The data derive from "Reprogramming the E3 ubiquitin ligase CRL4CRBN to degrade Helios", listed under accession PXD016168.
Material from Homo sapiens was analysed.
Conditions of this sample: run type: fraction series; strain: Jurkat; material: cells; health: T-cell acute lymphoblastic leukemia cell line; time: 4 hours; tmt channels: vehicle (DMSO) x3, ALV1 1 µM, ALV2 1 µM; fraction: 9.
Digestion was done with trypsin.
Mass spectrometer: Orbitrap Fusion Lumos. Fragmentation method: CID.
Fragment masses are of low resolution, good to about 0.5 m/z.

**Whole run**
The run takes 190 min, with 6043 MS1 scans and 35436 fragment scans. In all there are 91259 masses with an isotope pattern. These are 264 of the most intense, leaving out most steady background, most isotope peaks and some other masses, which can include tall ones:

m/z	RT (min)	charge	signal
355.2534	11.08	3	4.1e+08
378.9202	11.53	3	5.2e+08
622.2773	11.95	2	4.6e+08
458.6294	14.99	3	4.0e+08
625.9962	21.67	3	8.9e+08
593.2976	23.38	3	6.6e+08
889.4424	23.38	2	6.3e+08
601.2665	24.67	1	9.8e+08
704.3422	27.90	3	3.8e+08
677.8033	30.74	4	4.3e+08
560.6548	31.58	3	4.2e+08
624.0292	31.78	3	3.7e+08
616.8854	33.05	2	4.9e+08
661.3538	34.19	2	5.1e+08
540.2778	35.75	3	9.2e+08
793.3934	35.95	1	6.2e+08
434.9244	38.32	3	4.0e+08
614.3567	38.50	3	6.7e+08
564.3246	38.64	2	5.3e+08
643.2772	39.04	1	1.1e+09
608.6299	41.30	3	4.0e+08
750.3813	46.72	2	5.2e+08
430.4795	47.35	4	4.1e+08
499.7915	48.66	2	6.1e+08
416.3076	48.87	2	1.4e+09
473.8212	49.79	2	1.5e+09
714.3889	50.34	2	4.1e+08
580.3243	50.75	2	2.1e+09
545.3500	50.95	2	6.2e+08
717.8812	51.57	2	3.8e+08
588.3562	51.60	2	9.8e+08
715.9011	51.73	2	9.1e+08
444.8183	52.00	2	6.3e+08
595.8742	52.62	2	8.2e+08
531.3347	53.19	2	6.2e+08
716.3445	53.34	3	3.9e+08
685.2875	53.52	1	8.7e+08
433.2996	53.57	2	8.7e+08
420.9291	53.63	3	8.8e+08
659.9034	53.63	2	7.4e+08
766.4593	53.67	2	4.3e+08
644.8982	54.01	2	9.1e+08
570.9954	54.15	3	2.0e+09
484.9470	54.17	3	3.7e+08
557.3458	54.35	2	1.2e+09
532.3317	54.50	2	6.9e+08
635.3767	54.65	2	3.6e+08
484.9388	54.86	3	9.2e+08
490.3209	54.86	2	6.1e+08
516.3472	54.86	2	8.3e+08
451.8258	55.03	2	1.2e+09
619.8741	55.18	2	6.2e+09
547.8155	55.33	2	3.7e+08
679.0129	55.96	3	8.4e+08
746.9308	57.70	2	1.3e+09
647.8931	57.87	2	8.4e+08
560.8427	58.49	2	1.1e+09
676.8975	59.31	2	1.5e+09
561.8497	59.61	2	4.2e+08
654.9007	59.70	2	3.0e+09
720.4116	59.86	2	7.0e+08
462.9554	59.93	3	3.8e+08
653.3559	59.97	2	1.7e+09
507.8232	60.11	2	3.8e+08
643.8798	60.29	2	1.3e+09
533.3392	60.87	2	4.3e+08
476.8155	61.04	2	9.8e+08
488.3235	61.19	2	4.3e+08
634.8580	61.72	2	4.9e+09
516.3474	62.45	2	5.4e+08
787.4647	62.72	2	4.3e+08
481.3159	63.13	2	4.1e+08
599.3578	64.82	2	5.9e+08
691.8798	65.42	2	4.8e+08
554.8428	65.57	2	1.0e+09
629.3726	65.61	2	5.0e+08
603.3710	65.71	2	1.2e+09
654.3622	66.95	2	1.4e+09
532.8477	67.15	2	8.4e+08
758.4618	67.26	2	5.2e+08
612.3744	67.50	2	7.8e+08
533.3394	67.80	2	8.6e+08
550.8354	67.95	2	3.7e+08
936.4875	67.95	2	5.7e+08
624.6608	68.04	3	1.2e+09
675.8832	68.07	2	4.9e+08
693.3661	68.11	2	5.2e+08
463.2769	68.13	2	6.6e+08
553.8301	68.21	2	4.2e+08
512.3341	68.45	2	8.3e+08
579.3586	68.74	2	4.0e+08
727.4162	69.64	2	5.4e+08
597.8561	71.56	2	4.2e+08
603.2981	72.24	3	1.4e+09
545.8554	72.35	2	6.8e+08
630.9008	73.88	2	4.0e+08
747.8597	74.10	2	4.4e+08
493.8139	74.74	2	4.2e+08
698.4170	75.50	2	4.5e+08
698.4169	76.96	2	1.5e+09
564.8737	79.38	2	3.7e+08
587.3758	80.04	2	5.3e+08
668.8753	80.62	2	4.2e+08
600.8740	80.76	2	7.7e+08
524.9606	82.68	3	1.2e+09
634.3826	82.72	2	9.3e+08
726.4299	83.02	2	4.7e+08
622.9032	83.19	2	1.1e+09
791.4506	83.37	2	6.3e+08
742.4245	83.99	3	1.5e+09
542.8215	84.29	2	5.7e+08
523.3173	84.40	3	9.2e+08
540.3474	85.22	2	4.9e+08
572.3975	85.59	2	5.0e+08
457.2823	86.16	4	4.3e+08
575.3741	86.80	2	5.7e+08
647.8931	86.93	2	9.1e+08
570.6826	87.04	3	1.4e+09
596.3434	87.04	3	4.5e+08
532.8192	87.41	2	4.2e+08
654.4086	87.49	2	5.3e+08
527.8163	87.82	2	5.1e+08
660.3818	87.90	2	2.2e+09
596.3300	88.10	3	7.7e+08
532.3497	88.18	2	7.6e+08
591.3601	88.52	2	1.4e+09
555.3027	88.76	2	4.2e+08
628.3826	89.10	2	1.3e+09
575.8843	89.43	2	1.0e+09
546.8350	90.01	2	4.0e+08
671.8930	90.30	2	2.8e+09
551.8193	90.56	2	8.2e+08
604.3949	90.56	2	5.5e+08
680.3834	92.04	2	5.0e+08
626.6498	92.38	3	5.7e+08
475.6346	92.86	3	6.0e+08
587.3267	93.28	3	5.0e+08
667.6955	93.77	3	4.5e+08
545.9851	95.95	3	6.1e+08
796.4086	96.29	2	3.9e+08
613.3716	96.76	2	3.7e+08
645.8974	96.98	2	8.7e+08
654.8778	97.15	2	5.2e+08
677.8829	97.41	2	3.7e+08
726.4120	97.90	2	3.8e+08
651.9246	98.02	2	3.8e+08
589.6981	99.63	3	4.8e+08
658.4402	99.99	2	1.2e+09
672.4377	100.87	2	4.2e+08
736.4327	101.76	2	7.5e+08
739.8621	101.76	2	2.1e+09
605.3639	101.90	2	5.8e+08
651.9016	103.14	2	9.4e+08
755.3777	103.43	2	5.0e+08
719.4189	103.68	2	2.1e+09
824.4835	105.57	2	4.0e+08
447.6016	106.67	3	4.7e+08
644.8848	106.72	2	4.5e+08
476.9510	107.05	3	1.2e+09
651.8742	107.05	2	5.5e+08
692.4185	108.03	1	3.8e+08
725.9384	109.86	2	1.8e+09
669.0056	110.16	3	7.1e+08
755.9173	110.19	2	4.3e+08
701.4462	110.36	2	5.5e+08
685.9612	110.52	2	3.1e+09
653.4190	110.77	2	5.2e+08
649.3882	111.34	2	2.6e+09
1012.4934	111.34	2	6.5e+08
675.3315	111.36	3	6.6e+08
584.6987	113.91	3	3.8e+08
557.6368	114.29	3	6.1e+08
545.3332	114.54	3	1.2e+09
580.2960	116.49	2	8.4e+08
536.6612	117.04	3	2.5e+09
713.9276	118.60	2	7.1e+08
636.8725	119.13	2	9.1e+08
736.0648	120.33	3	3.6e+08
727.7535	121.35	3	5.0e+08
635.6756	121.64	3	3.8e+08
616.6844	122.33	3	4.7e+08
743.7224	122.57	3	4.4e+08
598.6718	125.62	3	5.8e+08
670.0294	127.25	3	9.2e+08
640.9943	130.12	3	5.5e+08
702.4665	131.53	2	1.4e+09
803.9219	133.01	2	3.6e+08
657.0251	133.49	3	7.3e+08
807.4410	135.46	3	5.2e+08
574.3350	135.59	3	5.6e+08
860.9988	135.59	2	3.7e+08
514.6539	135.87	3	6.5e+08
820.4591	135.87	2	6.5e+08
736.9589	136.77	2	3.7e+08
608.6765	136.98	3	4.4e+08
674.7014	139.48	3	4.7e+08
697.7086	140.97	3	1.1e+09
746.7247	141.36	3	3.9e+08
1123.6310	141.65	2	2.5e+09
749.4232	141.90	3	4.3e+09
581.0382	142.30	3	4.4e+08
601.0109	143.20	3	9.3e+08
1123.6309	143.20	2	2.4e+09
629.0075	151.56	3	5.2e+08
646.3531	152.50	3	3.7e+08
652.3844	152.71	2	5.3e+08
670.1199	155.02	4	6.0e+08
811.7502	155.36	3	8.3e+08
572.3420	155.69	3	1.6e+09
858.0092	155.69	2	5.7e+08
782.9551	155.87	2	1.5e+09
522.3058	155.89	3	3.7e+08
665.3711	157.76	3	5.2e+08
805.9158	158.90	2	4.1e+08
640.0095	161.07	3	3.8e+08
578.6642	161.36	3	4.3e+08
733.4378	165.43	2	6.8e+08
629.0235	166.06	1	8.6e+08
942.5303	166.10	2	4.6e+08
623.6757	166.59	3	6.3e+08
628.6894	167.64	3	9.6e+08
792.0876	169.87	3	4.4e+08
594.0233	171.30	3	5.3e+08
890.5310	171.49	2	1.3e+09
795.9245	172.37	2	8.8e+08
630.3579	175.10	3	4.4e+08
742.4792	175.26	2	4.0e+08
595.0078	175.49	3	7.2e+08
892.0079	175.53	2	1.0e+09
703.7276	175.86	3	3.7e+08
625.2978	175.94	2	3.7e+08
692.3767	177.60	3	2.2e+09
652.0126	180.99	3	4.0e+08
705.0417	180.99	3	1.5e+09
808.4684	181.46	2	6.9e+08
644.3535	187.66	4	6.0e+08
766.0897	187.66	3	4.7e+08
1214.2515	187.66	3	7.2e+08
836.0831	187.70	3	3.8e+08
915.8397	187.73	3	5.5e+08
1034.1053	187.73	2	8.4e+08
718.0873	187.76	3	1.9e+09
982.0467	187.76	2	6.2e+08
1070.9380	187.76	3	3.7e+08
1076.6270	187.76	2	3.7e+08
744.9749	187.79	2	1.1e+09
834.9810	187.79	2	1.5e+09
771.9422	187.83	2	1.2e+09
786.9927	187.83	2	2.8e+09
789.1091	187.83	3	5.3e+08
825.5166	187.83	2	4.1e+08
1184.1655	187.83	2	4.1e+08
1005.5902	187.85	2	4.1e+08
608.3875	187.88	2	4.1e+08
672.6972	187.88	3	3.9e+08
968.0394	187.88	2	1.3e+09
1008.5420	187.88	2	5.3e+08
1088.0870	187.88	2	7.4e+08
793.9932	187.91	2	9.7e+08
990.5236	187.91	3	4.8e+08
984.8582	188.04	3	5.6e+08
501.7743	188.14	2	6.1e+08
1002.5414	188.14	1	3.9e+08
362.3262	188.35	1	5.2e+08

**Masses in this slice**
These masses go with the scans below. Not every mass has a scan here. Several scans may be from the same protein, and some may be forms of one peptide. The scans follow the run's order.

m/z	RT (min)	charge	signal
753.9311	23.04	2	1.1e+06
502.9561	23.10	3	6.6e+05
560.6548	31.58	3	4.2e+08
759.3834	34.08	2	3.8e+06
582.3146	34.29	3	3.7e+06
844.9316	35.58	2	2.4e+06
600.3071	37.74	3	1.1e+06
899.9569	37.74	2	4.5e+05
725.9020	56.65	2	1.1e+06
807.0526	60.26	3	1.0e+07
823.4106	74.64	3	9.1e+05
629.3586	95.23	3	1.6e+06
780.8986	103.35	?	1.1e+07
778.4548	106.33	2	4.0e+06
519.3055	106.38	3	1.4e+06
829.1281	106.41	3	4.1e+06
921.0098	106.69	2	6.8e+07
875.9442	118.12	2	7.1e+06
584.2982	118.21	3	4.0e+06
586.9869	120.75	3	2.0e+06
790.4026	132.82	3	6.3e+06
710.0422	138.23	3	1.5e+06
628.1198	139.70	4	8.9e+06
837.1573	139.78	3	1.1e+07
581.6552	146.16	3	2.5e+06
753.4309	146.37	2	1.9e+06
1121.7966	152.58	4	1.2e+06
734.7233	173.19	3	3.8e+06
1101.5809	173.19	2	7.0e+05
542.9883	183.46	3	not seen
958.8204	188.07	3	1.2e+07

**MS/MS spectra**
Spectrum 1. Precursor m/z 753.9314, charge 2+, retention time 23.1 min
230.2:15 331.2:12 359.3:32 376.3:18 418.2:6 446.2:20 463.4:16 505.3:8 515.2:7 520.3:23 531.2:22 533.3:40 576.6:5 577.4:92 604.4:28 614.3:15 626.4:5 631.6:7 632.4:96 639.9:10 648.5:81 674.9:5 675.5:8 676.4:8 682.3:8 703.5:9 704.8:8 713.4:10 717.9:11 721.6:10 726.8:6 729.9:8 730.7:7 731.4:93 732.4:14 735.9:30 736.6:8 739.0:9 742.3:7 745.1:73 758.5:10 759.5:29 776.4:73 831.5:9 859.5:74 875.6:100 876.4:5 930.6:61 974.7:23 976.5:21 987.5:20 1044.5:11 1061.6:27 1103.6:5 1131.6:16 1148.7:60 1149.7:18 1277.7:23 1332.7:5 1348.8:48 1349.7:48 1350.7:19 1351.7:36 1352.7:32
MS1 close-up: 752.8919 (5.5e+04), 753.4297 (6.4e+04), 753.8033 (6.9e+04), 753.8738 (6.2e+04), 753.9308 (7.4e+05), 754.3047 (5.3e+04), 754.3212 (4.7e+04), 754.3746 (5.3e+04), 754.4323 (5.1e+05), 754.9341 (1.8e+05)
Peak annotations: y1+ +K[TMT6plex] (376.3), y2+ +S (463.4), y3+ +G (520.3), y4+ +G (577.4), y5+ +A (648.5), y6+ +Q (776.4), y7+ +V (875.6), y8+ +V (974.7), y9+ +S (1061.6), y9++ (531.2), y10+ +S (1148.7), b1+ +[TMT6plex]-E (359.3), b2+ +S (446.2), b3+ +S (533.3), b4+ +V (632.4), b5+ +V (731.4), b6+ +Q (859.5), b7+ +A (930.6), b8+ +G (987.5), b9+ +G (1044.5), b10+ +S (1131.6), y6-H2O+ (758.5), y6-NH3+ (759.5), b3-H2O+ (515.2), b4-H2O+ (614.3), b5-H2O+ (713.4), a1+ (331.2), a2+ (418.2), a3+ (505.3), a4+ (604.4), a5+ (703.5), a6+ (831.5), a10+ (1103.6), precursor-H2O++ (745.1), b5+ M+1 (732.4), y7+ M+1 (876.4), y10+ M+1 (1149.7)
Sequence: [TMT6plex]-ESSVVQAGGSK[TMT6plex] (99%)

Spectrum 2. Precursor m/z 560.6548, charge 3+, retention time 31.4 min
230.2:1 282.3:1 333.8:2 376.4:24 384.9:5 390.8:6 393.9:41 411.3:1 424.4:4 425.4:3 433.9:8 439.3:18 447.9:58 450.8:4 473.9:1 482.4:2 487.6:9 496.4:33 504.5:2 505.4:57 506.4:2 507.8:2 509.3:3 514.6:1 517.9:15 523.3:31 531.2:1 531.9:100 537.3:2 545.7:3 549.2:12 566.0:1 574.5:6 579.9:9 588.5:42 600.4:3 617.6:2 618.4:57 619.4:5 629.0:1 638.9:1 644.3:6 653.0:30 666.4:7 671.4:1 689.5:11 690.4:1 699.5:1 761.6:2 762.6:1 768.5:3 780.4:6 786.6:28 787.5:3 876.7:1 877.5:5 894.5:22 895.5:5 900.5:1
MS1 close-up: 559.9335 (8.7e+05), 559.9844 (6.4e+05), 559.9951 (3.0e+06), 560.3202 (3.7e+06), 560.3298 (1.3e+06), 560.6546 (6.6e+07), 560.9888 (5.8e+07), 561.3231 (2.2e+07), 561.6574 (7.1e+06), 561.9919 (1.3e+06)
Peak annotations: y1+ +K[TMT6plex] (376.4), y2+ +E (505.4), y3+ +L (618.4), y4+ +A (689.5), y5+ +P (786.6), y5++ (393.9), y6++ +N (450.8), y7++ +N (507.8), b2+ +[TMT6plex]-GH (424.4), b3+ +L (537.3), b4+ +E (666.4), b4++ (333.8), b5+ +N (780.4), b5++ (390.8), b6+ +N (894.5), b6++ (447.9), b7++ +P (496.4), b8++ +A (531.9), b9++ +L (588.5), b10++ +E (653.0), y3-H2O+ (600.4), y5-H2O+ (768.5), y5-H2O++ (384.9), b6-NH3+ (877.5), a3+ (509.3), b7-H2O++ or b7-NH3++ (487.6), y2+ M+1 (506.4), y3+ M+1 (619.4), y4+ M+1 (690.4), y5+ M+1 (787.5), b6+ M+1 (895.5)
Sequence: [TMT6plex]-GHLENNPALEK[TMT6plex] (99%)

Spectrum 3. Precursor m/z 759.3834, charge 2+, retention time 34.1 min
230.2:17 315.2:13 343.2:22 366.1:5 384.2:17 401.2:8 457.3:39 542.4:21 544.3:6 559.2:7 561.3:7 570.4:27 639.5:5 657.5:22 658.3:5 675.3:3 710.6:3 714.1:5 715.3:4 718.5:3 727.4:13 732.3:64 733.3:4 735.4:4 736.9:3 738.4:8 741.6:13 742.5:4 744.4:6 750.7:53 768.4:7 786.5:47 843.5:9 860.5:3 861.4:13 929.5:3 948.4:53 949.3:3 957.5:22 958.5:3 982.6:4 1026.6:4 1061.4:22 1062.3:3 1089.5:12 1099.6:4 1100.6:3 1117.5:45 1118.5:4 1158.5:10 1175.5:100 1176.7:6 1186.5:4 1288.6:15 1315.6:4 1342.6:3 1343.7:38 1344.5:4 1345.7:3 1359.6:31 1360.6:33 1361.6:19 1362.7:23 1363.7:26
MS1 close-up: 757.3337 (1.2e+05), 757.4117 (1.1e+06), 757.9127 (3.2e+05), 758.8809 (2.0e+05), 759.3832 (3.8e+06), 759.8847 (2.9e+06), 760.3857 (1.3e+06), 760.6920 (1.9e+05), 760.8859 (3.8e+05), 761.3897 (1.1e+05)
Peak annotations: y3+ +PER (401.2), y4+ +C[Carbamidomethyl] (561.3), y5+ +N (675.3), y6+ +G (732.3), y7+ +E (861.4), y8+ +S (948.4), y9+ +I (1061.4), y10+ +N (1175.5), b1+ +[TMT6plex]-I (343.2), b2+ +N (457.3), b3+ +I (570.4), b4+ +S (657.5), b5+ +E (786.5), b6+ +G (843.5), b7+ +N (957.5), b8+ +C[Carbamidomethyl] (1117.5), b10+ +PE (1343.7), y3-NH3+ (384.2), y4-NH3+ (544.3), y10-NH3+ (1158.5), b4-H2O+ (639.5), b5-H2O+ (768.4), b8-H2O+ (1099.6), a1+ (315.2), a3+ (542.4), a7+ (929.5), a8+ (1089.5), a10+ (1315.6), precursor-H2O++ (750.7), y6+ M+1 (733.3), y8+ M+1 (949.3), b7+ M+1 (958.5), y9+ M+1 (1062.3), b8+ M+1 (1118.5), y10+ M+1 (1176.7), b10+ M+1 (1344.5)
Sequence: [TMT6plex]-INISEGNC[Carbamidomethyl]PER (99%)

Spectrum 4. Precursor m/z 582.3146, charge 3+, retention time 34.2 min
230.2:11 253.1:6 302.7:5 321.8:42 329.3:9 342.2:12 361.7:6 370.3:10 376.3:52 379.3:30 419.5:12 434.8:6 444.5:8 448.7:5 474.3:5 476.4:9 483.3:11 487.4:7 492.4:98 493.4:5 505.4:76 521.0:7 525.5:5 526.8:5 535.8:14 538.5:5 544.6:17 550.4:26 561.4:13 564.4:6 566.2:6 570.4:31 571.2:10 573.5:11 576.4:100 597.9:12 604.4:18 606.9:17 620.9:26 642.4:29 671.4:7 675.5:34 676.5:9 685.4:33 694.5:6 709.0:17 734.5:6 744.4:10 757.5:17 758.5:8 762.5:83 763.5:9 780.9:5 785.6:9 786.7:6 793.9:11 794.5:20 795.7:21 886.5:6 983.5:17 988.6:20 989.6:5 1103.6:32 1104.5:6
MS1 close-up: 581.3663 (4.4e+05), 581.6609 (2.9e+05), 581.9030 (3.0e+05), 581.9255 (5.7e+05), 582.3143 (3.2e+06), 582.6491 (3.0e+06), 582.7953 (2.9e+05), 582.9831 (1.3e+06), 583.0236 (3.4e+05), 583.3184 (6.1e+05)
Peak annotations: y1+ +K[TMT6plex] (376.3), y2+ +E (505.4), y3+ +H (642.4), y3++ (321.8), y4+ +D (757.5), y4++ (379.3), y5+ +E (886.5), y6+ +P (983.5), y6++ (492.4), y7++ +S (535.8), y10++ +FQA (709.0), b1+ +[TMT6plex]-V (329.3), b2+ +F (476.4), b3+ +Q (604.4), b4+ +A (675.5), b5+ +S (762.5), b7+ +PE (988.6), b8+ +D (1103.6), b9++ +H (620.9), b10++ +E (685.4), y2-H2O+ (487.4), y5-H2O++ (434.8), y6-H2O++ (483.3), y7-H2O++ (526.8), b4+ M+1 (676.5), y4+ M+1 (758.5), b5+ M+1 (763.5), b7+ M+1 (989.6), b8+ M+1 (1104.5)
Sequence: [TMT6plex]-VFQASPEDHEK[TMT6plex] (99%)

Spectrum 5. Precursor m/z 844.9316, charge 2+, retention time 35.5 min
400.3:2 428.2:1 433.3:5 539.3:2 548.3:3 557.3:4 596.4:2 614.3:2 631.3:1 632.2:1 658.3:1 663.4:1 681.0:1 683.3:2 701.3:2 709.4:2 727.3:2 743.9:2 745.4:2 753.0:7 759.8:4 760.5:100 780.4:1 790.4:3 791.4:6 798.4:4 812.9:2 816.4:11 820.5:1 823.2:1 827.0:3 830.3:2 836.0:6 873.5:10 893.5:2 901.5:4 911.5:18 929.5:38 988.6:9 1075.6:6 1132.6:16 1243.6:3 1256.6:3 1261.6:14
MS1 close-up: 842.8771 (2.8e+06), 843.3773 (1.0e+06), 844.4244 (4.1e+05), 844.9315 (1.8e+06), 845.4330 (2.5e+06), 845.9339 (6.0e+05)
Peak annotations: y2+ +GK[TMT6plex] (433.3), y3+ +D (548.3), y4+ +D (663.4), y5+ +P (760.5), y6+ +I (873.5), y7+ +D (988.6), y8+ +S (1075.6), y9+ +G (1132.6), y10+ +E (1261.6), y12++ +GV (709.4), y13++ +S (753.0), b5+ (428.2), b6+ +E (557.3), b7+ +G (614.3), b8+ +S (701.3), b9+ +D (816.4), b10+ +I (929.5), b13+ +PDD (1256.6), y10-H2O+ (1243.6), b6-H2O+ (539.3), b7-H2O+ (596.4), b8-H2O+ (683.3), b9-H2O+ (798.4), b10-H2O+ (911.5), a10+ (901.5), precursor-H2O++ (836.0)
Sequence: LASGVEGSDIPDDGK[TMT6plex] (99%)

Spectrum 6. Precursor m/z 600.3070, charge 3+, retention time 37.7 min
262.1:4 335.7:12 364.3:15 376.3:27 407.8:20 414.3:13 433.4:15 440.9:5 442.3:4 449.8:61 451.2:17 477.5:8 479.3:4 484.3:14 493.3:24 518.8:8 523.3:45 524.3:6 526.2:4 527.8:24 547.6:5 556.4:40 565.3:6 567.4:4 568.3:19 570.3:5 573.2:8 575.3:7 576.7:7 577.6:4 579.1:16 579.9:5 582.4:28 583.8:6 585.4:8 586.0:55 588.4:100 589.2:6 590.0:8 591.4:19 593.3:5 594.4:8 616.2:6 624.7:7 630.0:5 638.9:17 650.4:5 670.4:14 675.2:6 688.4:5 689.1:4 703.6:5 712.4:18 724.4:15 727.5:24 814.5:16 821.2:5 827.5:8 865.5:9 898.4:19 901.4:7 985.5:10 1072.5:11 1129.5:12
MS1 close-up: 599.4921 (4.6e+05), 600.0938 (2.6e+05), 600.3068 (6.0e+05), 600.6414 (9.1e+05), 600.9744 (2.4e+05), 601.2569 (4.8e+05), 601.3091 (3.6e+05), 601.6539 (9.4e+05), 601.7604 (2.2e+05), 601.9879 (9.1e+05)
Peak annotations: y1+ +K[TMT6plex] (376.3), y2+ +M[Oxidation] (523.3), y2++ (262.1), y3+ +F (670.4), y3++ (335.7), y4+ +G (727.5), y4++ (364.3), y5+ +S (814.5), y5++ (407.8), y6+ +S (901.4), y6++ (451.2), b6+ (827.5), b6++ (414.3), b7+ +A (898.4), b7++ (449.8), b8+ +S (985.5), b8++ (493.3), b9+ +S (1072.5), b10+ +G (1129.5), b10++ (565.3), b11++ +F (638.9), b12++ +M[Oxidation] (712.4), y6-H2O++ (442.3), b7-H2O++ (440.9), b8-H2O++ (484.3), b9-H2O++ (527.8), b10-H2O++ (556.4), y2+ M+1 (524.3)
Sequence: [TMT6plex]-AEEGPNASSGFM[Oxidation]K[TMT6plex] (99%)

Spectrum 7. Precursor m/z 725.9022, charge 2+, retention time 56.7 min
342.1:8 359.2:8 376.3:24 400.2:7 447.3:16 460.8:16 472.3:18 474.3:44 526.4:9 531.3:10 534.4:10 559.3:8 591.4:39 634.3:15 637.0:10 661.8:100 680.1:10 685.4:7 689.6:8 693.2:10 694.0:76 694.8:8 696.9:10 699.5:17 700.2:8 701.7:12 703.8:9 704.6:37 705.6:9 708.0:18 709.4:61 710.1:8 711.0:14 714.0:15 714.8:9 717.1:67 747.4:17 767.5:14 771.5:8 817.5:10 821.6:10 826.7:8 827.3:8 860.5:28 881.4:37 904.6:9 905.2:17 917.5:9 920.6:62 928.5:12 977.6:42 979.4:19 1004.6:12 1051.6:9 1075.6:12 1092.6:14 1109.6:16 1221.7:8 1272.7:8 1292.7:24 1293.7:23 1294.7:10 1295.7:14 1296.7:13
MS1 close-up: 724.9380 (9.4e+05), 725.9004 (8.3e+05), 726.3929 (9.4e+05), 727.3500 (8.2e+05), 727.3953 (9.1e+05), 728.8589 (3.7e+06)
Peak annotations: y1+ +K[TMT6plex] (376.3), y2+ +A (447.3), y3+ +S (534.4), y4+ +G (591.4), y5+ +L (704.6), y6+ +L (817.5), y7+ +C[Carbamidomethyl] (977.6), y8+ +D (1092.6), b1+ +[TMT6plex]-E (359.2), b2+ +D (474.3), b3+ +C[Carbamidomethyl] (634.3), b4+ +L (747.4), b5+ +L (860.5), b6+ +G (917.5), b7+ +S (1004.6), b8+ +A (1075.6), y6-H2O++ (400.2), precursor-H2O++ (717.1), y5+ M+1 (705.6)
Sequence: [TMT6plex]-EDC[Carbamidomethyl]LLGSAK[TMT6plex] (99%)

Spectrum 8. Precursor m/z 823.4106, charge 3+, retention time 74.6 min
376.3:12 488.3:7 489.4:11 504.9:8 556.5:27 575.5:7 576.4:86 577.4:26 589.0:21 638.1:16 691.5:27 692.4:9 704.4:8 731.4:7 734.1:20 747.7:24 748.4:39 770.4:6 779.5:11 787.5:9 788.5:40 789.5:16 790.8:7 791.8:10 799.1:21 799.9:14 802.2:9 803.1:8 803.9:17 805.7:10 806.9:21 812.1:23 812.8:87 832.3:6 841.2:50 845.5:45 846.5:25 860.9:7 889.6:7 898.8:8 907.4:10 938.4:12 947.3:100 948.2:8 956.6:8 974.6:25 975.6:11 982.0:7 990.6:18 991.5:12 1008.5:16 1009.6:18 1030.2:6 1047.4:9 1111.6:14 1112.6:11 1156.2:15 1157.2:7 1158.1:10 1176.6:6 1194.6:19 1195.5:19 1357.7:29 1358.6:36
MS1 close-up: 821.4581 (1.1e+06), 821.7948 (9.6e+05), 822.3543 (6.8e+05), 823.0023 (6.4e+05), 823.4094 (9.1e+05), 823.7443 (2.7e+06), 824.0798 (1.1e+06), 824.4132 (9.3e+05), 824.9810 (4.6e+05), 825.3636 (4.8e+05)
Peak annotations: y1+ +K[TMT6plex] (376.3), y2+ +L (489.4), y3+ +S (576.4), y4+ +N[Deamidated] (691.5), y5+ +P (788.5), y6+ +G (845.5), y7+ +E (974.6), y8+ +H (1111.6), y8++ (556.5), y9++ +Y (638.1), y10++ +W (731.4), b2+ +[TMT6plex]-EE (488.3), b4+ +YQ (779.5), b5+ +Q (907.4), b6+ +T (1008.5), b6++ (504.9), b7+ +W (1194.6), b8+ +Y (1357.7), b9++ +H (747.7), b10++ +E (812.8), b11++ +G (841.2), b13++ +PN[Deamidated] (947.3), b14++ +S (990.6), y5-H2O+ (770.4), y7-H2O+ (956.6), b7-H2O+ (1176.6), y3+ M+1 (577.4), y4+ M+1 (692.4), y5+ M+1 (789.5), y6+ M+1 (846.5), y7+ M+1 (975.6), y8+ M+1 (1112.6)
Sequence: [TMT6plex]-EEYQQTWYHEGPN[Deamidated]SLK[TMT6plex] (99%)

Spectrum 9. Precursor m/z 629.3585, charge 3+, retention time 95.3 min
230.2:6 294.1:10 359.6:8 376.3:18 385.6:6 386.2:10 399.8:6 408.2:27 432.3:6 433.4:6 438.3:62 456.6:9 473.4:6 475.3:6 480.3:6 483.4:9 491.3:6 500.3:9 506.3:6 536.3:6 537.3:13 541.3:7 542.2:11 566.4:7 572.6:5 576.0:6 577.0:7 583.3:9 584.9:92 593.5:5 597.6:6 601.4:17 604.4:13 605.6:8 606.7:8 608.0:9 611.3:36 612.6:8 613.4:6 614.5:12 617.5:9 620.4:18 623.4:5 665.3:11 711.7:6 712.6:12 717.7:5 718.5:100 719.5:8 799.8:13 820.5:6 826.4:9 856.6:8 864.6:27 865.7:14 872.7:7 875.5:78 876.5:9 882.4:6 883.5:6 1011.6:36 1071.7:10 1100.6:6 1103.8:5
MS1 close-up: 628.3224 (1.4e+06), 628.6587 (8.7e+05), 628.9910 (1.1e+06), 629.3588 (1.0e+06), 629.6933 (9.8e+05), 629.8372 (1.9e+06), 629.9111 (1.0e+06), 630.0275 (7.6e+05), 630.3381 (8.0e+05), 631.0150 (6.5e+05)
Peak annotations: y4+ (480.3), y5+ +G (537.3), y6+ +Q (665.3), y8+ +PL (875.5), y8++ (438.3), y10+ +PV (1071.7), y10++ (536.3), y11++ +P (584.9), b2+ +[TMT6plex]-NF (491.3), b3+ +I (604.4), b4+ +N (718.5), b7+ +PPV (1011.6), b7++ (506.3), b9++ +PL (611.3), b14++ (856.6), b2-H2O+ (473.4), b4+ M+1 (719.5), y8+ M+1 (876.5)
Sequence: [TMT6plex]-NFINPPVPLQGPHAR (99%)

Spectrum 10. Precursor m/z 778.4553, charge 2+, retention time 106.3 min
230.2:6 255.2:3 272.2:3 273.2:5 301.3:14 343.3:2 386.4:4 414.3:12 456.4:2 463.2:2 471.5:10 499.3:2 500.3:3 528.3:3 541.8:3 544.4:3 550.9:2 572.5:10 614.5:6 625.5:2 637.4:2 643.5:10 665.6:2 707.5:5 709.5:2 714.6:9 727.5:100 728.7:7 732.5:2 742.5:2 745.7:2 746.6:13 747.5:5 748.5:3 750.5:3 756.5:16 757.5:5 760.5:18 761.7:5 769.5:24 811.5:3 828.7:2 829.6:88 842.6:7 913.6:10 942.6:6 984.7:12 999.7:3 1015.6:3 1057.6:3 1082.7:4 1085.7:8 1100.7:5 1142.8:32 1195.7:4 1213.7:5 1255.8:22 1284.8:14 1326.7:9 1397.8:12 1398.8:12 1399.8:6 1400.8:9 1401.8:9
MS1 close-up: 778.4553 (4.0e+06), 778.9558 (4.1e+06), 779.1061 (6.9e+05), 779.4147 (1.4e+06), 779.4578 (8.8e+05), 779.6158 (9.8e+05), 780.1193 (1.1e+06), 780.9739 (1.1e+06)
Peak annotations: y2+ +PR (272.2), y3+ +A (343.3), y4+ +L (456.4), y6+ +GT (614.5), y7+ +L (727.5), y8+ +D (842.6), y9+ +A (913.6), y10+ +A (984.7), y11+ +T (1085.7), y12+ +G (1142.8), y13+ +L (1255.8), b1+ +[TMT6plex]-A (301.3), b2+ +L (414.3), b3+ +G (471.5), b4+ +T (572.5), b5+ +A (643.5), b6+ +A (714.6), b7+ +D (829.6), b8+ +L (942.6), b9+ +G (999.7), b10+ +T (1100.7), b11+ +L (1213.7), b12+ +A (1284.8), y2-NH3+ (255.2), y7-H2O+ (709.5), b5-H2O+ (625.5), b7-H2O+ (811.5), b10-H2O+ (1082.7), b11-H2O+ (1195.7), a1+ (273.2), a2+ (386.4), a4+ (544.4), precursor-H2O++ (769.5), y7+ M+1 (728.7)
Sequence: [TMT6plex]-ALGTAADLGTLAPR (99%)

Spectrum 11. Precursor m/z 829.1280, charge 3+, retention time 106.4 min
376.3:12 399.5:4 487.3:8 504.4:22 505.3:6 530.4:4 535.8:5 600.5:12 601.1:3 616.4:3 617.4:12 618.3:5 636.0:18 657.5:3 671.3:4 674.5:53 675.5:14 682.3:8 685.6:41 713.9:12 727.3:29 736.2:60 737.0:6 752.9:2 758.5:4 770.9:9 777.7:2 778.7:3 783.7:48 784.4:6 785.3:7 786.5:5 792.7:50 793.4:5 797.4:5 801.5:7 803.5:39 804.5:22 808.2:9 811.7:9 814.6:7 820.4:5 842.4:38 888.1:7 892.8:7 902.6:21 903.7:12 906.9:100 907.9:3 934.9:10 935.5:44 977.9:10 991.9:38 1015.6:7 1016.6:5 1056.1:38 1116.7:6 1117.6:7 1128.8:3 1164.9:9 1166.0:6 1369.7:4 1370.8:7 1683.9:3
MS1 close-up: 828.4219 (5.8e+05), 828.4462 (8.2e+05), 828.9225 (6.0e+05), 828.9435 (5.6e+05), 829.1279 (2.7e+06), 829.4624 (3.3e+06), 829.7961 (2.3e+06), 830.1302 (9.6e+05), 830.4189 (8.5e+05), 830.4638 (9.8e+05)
Peak annotations: y1+ +K[TMT6plex] (376.3), y2+ +Q (504.4), y3+ +L (617.4), y4+ +G (674.5), y5+ +E (803.5), y6+ +V (902.6), y7+ +L (1015.6), y8+ +T (1116.7), y13++ (801.5), b5+ (797.4), b5++ (399.5), b8++ +SGE (535.8), b9++ +E (600.5), b10++ +A (636.0), b11+ +V (1369.7), b11++ (685.6), b12++ +T (736.2), b13++ +L (792.7), b14++ +V (842.4), b15++ +E (906.9), b16++ +G (934.9), b17++ +L (991.9), y2-NH3+ (487.3), y4-NH3+ (657.5), b12-H2O++ or b12-NH3++ (727.3), y2+ M+1 (505.3), y3+ M+1 (618.3), y4+ M+1 (675.5), y5+ M+1 (804.5), y6+ M+1 (903.7), y7+ M+1 (1016.6)
Sequence: [TMT6plex]-GQRPESGEEAVTLVEGLQK[TMT6plex] (99%)

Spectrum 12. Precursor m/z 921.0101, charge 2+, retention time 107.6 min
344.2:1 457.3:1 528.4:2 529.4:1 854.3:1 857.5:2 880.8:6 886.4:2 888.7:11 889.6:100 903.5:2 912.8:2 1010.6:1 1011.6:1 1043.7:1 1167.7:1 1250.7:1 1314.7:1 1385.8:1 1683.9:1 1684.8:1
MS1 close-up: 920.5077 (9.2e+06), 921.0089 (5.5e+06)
Peak annotations: no ion series assigned
Sequence: unassigned

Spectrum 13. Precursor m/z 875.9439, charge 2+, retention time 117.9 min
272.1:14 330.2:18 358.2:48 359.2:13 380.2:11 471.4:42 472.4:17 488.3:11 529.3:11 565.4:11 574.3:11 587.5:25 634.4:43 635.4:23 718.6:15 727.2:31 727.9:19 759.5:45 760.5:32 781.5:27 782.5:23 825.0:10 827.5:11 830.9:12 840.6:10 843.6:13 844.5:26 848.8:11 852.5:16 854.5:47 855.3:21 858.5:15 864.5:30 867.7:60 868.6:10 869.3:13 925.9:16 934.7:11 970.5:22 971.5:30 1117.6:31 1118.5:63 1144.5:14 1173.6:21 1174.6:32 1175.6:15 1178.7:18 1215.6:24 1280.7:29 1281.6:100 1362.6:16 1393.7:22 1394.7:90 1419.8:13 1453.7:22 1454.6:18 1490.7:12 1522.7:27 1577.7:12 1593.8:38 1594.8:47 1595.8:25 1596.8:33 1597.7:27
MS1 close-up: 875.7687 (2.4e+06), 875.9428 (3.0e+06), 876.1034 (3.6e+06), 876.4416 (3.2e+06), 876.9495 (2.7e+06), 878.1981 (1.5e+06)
Peak annotations: y8+ (869.3), y9+ +T (970.5), y10+ +F (1117.6), y11+ +Y (1280.7), y12+ +L (1393.7), b1+ +[TMT6plex]-Q (358.2), b2+ +L (471.4), b3+ +Y (634.4), b4+ +F (781.5), b5-H2O+ (864.5), a1+ (330.2), a5+ (854.5), b1+ M+1 (359.2), b2+ M+1 (472.4), b3+ M+1 (635.4)
Sequence: [TMT6plex]-QLYFTC[Carbamidomethyl]TAFGASR (90%)

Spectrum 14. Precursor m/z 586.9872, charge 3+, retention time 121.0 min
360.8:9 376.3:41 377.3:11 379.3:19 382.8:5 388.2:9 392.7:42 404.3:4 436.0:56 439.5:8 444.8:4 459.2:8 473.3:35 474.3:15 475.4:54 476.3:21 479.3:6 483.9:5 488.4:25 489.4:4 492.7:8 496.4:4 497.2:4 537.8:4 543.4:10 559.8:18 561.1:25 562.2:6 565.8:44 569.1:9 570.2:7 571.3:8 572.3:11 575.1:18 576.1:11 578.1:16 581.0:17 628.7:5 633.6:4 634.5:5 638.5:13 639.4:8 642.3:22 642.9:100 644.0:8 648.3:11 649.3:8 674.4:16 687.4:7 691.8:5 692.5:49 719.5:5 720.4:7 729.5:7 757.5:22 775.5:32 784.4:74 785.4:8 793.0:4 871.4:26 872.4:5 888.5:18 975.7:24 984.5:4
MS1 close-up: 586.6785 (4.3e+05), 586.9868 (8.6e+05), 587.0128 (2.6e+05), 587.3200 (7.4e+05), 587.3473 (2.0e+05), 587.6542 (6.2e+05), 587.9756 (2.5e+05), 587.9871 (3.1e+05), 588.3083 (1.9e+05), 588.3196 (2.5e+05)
Peak annotations: y3+ +HM[Oxidation]R (459.2), y4+ +L (572.3), y5+ +D (687.4), y6+ +P (784.4), y6++ (392.7), y7+ +S (871.4), y8+ +L (984.5), y8++ (492.7), y12+++ (473.3), b4+ (674.4), b5+ +T (775.5), b6+ +L (888.5), b6++ (444.8), b7+ +S (975.7), b7++ (488.4), b11++ (719.5), b12++ +M[Oxidation] (793.0), b5-H2O+ (757.5), b7-H2O++ (479.3), b6-H2O++ or y7++ (436.0), b3+ or y9++ (543.4), precursor-H2O+++ (581.0), y6+ M+1 (785.4), y7+ M+1 (872.4)
Sequence: [TMT6plex]-LLSMTLSPDLHM[Oxidation]R (99%)

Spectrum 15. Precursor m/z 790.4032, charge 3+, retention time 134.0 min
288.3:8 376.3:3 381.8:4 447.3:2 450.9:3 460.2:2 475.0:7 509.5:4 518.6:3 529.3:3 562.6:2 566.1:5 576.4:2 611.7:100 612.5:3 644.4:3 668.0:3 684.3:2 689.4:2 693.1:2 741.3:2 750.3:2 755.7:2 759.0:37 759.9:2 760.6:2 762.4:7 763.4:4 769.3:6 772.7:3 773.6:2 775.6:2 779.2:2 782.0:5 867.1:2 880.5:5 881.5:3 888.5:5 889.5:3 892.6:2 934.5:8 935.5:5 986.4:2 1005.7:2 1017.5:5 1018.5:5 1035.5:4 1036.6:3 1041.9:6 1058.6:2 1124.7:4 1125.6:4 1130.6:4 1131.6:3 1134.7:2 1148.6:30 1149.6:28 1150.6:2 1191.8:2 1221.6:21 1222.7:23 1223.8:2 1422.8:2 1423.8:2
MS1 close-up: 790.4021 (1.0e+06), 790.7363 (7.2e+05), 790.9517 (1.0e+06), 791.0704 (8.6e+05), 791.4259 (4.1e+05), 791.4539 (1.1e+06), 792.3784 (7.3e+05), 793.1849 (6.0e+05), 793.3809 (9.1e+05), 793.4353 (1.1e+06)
Peak annotations: y2+ +IR (288.3), y6+ (684.3), y8+ +PV (880.5), y10+ +PF (1124.7), y11+ +P (1221.6), y11++ (611.7), y12++ +I (668.0), b4+ (762.4), b6+ +WS (1035.5), b7+ +I (1148.6), b6-H2O+ (1017.5), b6-NH3+ (1018.5), b7-H2O+ (1130.6), b4+ M+1 (763.4), y8+ M+1 (881.5), b6+ M+1 (1036.6)
Sequence: [TMT6plex]-EM[Oxidation]QQWSIPPFPVSGHDIR (90%)

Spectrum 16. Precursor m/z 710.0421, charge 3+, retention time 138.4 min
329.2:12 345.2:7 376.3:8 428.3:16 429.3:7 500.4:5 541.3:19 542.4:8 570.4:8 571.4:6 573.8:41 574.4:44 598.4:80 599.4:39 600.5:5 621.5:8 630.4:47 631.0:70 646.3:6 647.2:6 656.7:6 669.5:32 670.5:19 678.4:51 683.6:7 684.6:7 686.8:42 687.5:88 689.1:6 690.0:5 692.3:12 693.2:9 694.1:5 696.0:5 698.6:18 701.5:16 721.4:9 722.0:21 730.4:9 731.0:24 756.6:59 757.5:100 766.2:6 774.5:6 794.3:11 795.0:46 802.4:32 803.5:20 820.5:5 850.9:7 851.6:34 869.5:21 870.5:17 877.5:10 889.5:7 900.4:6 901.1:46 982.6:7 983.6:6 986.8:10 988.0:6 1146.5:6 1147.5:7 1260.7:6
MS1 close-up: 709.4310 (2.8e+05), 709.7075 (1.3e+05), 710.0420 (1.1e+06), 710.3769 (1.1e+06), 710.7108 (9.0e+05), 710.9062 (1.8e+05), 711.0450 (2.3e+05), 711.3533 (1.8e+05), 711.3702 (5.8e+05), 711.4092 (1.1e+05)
Peak annotations: no ion series assigned
Sequence: no confident match

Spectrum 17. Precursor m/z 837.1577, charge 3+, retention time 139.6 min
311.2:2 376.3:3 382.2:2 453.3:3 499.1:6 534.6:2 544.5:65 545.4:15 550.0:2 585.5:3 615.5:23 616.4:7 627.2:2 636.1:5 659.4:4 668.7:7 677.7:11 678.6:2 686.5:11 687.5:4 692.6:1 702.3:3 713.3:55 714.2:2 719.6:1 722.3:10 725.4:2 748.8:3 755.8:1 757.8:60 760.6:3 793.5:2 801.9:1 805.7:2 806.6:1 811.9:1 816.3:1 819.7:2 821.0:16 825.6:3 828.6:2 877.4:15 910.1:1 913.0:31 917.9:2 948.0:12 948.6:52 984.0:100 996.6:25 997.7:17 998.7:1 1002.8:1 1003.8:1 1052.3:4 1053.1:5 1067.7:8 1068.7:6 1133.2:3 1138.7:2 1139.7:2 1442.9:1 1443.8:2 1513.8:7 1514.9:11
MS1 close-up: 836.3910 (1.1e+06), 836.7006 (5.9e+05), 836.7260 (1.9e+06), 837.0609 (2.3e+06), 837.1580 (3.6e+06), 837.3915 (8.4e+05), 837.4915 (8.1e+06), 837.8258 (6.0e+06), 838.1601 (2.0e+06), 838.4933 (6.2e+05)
Peak annotations: y1+ +K[TMT6plex] (376.3), y3+ +PA (544.5), y4+ +A (615.5), y5+ +A (686.5), y7+ +AA (828.6), y9+ +PA (996.6), y10+ +A (1067.7), y11+ +A (1138.7), b6+ (760.6), b12++ (636.1), b14+ +TA (1442.9), b14++ (722.3), b15+ +A (1513.8), b15++ (757.8), b18++ +PAA (877.4), b19++ +A (913.0), b20++ +A (948.0), b21++ +A (984.0), b12-H2O++ (627.2), b13-H2O++ (677.7), b14-H2O++ (713.3), y3+ M+1 (545.4), y4+ M+1 (616.4), y5+ M+1 (687.5), y9+ M+1 (997.7), y10+ M+1 (1068.7)
Sequence: [TMT6plex]-AFVAAAPVAAATTAAPAAAAAPAK[TMT6plex] (90%)

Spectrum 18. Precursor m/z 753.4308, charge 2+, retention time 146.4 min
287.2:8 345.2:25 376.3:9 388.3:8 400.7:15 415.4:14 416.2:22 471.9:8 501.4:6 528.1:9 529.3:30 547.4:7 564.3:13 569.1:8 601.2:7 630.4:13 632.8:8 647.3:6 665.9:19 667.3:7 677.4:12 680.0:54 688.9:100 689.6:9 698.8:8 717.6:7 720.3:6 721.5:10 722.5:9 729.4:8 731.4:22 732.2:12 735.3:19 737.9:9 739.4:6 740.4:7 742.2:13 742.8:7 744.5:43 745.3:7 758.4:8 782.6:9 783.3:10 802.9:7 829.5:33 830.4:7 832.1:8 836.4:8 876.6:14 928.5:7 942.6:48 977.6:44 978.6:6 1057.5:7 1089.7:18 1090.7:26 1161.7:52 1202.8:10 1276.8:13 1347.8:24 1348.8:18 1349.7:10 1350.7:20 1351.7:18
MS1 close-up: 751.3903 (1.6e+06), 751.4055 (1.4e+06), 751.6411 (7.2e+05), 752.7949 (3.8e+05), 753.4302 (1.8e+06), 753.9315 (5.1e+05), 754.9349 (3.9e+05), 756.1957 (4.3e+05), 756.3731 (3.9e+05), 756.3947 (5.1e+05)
Peak annotations: y4+ (564.3), y5+ +L (677.4), y7+ +QA (876.6), y8+ +T (977.6), y9+ +I (1090.7), y10+ +A (1161.7), b1+ +[TMT6plex]-D (345.2), b2+ +A (416.2), b3+ +I (529.3), b4+ +T (630.4), b5+ +Q (758.4), b6+ +A (829.5), b7+ +L (942.6), b8+ +F (1089.7), b9+ +L (1202.8), b10++ +R (680.0), y2-NH3+ (287.2), y4-NH3+ (547.4), y6-NH3+ (731.4), b5-H2O+ (740.4), a2+ (388.3), a3+ (501.4), precursor-H2O++ (744.5), y6-NH3+ M+1 (732.2), b6+ M+1 (830.4), y8+ M+1 (978.6)
Sequence: [TMT6plex]-DAITQALFLRE (99%)

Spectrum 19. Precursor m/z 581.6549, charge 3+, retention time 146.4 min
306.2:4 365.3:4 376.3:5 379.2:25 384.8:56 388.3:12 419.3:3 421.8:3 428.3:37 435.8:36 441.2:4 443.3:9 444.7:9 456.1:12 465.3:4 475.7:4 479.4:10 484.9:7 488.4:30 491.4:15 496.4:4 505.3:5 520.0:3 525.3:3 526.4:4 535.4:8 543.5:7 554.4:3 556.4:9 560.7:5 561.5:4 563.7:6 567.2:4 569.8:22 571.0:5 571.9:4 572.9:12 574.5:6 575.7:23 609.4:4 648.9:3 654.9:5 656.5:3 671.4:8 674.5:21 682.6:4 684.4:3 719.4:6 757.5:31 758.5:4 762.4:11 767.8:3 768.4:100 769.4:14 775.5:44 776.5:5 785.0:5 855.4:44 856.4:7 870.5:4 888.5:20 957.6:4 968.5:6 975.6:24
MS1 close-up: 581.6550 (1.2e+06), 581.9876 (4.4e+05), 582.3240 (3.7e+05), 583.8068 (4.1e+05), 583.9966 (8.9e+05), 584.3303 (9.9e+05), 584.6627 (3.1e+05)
Compared with scan 14, the neutral mass is about 16.00 Da lighter. The peaks in common include scan 14's b4+, b5+, b6+, b6++, b7+, b7++ and b11++. Moved by the same mass, divided by the ion's charge: that scan's b12++ to 785.0, y3+ to 443.3, y4+ to 556.4, y5+ to 671.4, y6+ to 768.4.
Peak annotations: y2+ +MR (306.2), y3+ +H (443.3), y4+ +L (556.4), y5+ +D (671.4), y6+ +P (768.4), y6++ (384.8), y7+ +S (855.4), y8+ +L (968.5), y8++ (484.9), y9++ +T (535.4), b3+ +[TMT6plex]-LLS (543.5), b4+ +M (674.5), b5+ +T (775.5), b5++ (388.3), b6+ +L (888.5), b6++ (444.7), b7+ +S (975.6), b7++ (488.4), b11++ (719.4), b12++ +M (785.0), b4-H2O+ (656.5), b5-H2O+ (757.5), b6-H2O+ (870.5), b6-H2O++ (435.8), b7-H2O+ (957.6), b7-H2O++ (479.4), y7++ or a2+ (428.3), precursor-H2O+++ (575.7), b5-H2O+ M+1 (758.5), y6+ M+1 (769.4), b5+ M+1 (776.5), y7+ M+1 (856.4)
Sequence: [TMT6plex]-LLSMTLSPDLHMR (99%)

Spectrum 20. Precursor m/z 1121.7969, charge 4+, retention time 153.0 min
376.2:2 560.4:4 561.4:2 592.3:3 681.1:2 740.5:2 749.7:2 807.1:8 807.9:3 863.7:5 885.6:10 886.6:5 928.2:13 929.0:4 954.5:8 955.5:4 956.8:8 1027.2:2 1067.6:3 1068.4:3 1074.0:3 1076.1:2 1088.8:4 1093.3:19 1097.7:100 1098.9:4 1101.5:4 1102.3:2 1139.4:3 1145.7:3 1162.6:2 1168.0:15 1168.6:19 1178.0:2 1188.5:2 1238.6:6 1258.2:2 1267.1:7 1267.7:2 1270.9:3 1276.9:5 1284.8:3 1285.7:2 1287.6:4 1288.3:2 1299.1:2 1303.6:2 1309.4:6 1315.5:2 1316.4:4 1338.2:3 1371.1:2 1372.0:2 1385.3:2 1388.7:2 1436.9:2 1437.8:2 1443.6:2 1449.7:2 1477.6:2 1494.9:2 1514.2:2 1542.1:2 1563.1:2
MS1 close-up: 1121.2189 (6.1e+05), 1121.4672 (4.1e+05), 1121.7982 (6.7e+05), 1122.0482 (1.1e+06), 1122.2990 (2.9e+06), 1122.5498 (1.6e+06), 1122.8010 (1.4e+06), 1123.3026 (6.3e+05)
Peak annotations: y3+ +LAK[TMT6plex] (560.4), y6+ +PLD (885.6), y24++ (1436.9), b3+ +[TMT6plex]-C[Carbamidomethyl]SD (592.3), b7+ (954.5), b13++ (807.1), b15++ +LE (928.2), b22++ (1284.8), y17-H3PO4++ (1027.2), b20++ or b31-H3PO4+++ (1168.0), precursor-H3PO4++++ (1097.7), y3+ M+1 (561.4), y6+ M+1 (886.6), b7+ M+1 (955.5)
Sequence: [TMT6plex]-C[Carbamidomethyl]SDAAGYPHATHDLEGPPLDAYSIQGQHTIS[Phospho]PLDLAK[TMT6plex] (85%)

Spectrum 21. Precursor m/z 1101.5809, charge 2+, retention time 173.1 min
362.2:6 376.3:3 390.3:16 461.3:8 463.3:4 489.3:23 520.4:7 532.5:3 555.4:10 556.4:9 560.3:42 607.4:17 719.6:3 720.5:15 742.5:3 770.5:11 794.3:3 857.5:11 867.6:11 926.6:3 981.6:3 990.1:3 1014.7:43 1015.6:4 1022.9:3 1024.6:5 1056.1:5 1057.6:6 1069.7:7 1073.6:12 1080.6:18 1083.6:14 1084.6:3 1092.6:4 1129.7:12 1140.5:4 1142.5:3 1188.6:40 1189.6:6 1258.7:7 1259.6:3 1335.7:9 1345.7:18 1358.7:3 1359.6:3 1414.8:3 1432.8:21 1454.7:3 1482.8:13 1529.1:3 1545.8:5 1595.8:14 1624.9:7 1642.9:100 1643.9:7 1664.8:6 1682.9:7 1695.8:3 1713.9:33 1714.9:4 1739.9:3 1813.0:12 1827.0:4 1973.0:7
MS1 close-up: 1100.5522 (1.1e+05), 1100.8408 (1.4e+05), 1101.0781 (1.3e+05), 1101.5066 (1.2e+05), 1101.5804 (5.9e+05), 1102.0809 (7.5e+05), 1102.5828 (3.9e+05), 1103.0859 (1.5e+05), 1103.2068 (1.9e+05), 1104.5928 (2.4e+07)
Peak annotations: y1+ +K[TMT6plex] (376.3), y2+ +S (463.3), y3+ +G (520.4), y4+ +S (607.4), y5+ +L (720.5), y6+ +F (867.6), y7+ +F (1014.7), y8+ +D (1129.7), y9+ +E (1258.7), y10+ +S (1345.7), y11+ +S (1432.8), y12+ +L (1545.8), y13+ +P (1642.9), y14+ +A (1713.9), y15+ +V (1813.0), b1+ +[TMT6plex]-C[Carbamidomethyl] (390.3), b2+ +V (489.3), b3+ +A (560.3), b5+ +PL (770.5), b6+ +S (857.5), b8+ +SE (1073.6), b9+ +D (1188.6), b10+ +F (1335.7), b11+ +F (1482.8), b12+ +L (1595.8), b13+ +S (1682.9), b14+ +G (1739.9), b15+ +S (1827.0), y11-H2O+ (1414.8), y13-H2O+ (1624.9), y14-H2O+ (1695.8), b7-H2O+ (926.6), b13-H2O+ (1664.8), a1+ (362.2), a2+ (461.3), a5+ (742.5), a11+ (1454.7), precursor-H2O++ (1092.6), y7+ M+1 (1015.6), b9+ M+1 (1189.6), y9+ M+1 (1259.6), y13+ M+1 (1643.9), y14+ M+1 (1714.9)
Sequence: [TMT6plex]-C[Carbamidomethyl]VAPLSSEDFFLSGSK[TMT6plex] (99%)

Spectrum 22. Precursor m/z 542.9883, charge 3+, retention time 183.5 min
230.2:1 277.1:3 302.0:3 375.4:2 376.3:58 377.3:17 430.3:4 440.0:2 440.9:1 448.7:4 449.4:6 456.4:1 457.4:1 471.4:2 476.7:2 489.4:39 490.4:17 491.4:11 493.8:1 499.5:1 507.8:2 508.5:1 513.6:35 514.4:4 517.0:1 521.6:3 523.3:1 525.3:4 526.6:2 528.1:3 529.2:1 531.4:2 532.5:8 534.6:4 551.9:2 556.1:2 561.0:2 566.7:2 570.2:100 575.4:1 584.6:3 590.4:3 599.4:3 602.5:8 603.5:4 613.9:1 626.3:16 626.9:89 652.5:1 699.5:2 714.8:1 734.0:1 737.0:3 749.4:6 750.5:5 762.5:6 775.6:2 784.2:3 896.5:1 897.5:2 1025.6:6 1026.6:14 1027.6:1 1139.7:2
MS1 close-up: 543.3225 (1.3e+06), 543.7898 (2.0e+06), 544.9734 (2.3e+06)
Peak annotations: y1+ +K[TMT6plex] (376.3), y2+ +L (489.4), y3+ +I (602.5), b5+ (749.4), b5++ (375.4), b6+ +F (896.5), b6++ (448.7), b7+ +E (1025.6), b7++ (513.6), b8++ +I (570.2), b8-H2O++ (561.0), b9++ or y9++ (626.3), y2+ M+1 (490.4)
Sequence: [TMT6plex]-FTAAEFEILK[TMT6plex] (95%)

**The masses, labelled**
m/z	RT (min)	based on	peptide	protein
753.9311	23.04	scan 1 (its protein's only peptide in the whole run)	[TMT6plex]-ESSVVQAGGSK[TMT6plex]	OBI1 (rests on one peptide)
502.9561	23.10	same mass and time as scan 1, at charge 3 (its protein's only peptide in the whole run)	[TMT6plex]-ESSVVQAGGSK[TMT6plex]	OBI1 (rests on one peptide)
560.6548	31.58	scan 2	[TMT6plex]-GHLENNPALEK[TMT6plex]	RPLP0 (or a close relative)
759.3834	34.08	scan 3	[TMT6plex]-INISEGNC[Carbamidomethyl]PER	PCBP1 (or a close relative)
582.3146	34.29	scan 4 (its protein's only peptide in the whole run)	[TMT6plex]-VFQASPEDHEK[TMT6plex]	MRPL30 (rests on one peptide)
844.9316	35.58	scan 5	LASGVEGSDIPDDGK[TMT6plex]	OXSR1
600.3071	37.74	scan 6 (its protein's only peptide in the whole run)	[TMT6plex]-AEEGPNASSGFM[Oxidation]K[TMT6plex]	ZNF518A (rests on one peptide)
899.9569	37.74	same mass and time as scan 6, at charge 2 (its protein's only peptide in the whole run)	[TMT6plex]-AEEGPNASSGFM[Oxidation]K[TMT6plex]	ZNF518A (rests on one peptide)
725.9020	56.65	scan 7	[TMT6plex]-EDC[Carbamidomethyl]LLGSAK[TMT6plex]	BBX
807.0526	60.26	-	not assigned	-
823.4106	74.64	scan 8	[TMT6plex]-EEYQQTWYHEGPN[Deamidated]SLK[TMT6plex]	PRPF4
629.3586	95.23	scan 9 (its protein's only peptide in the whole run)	[TMT6plex]-NFINPPVPLQGPHAR	JRK (rests on one peptide)
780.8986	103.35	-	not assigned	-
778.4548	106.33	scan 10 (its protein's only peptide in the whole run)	[TMT6plex]-ALGTAADLGTLAPR	LENG9 (rests on one peptide)
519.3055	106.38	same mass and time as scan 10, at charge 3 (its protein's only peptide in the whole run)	[TMT6plex]-ALGTAADLGTLAPR	LENG9 (rests on one peptide)
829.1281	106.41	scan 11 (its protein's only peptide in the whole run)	[TMT6plex]-GQRPESGEEAVTLVEGLQK[TMT6plex]	ZNF202 (rests on one peptide)
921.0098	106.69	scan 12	not assigned	-
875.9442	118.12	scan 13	[TMT6plex]-QLYFTC[Carbamidomethyl]TAFGASR	HECTD1
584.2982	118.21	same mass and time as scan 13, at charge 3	[TMT6plex]-QLYFTC[Carbamidomethyl]TAFGASR	HECTD1
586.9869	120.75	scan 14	[TMT6plex]-LLSMTLSPDLHM[Oxidation]R	TBCD
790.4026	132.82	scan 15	[TMT6plex]-EM[Oxidation]QQWSIPPFPVSGHDIR	TRNT1
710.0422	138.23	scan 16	not assigned	-
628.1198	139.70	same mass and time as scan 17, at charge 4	[TMT6plex]-AFVAAAPVAAATTAAPAAAAAPAK[TMT6plex]	RPLP0
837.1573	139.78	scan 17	[TMT6plex]-AFVAAAPVAAATTAAPAAAAAPAK[TMT6plex]	RPLP0
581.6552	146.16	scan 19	[TMT6plex]-LLSMTLSPDLHMR	TBCD
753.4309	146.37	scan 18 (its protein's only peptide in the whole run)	[TMT6plex]-DAITQALFLRE	WDR3 (rests on one peptide)
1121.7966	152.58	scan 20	[TMT6plex]-C[Carbamidomethyl]SDAAGYPHATHDLEGPPLDAYSIQGQHTIS[Phospho]PLDLAK[TMT6plex]	PCBP1
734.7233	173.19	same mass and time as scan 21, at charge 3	[TMT6plex]-C[Carbamidomethyl]VAPLSSEDFFLSGSK[TMT6plex]	WDR81
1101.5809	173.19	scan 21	[TMT6plex]-C[Carbamidomethyl]VAPLSSEDFFLSGSK[TMT6plex]	WDR81
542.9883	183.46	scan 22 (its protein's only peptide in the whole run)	[TMT6plex]-FTAAEFEILK[TMT6plex]	IFT52 (rests on one peptide)
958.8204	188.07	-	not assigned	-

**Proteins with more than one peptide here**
- Scans 2 and 17: 2 peptides of Large ribosomal subunit protein uL10 (RPLP0, P05388). These scans cover residues 67-77 and 274-297 of its 317 residues. 1 of the peptides could also come from a close relative.
- Scans 3 and 20: 2 peptides of Poly(rC)-binding protein 1 (PCBP1, Q15365). These scans cover residues 47-57 and 201-237 of its 356 residues. 1 of the peptides could also come from a close relative.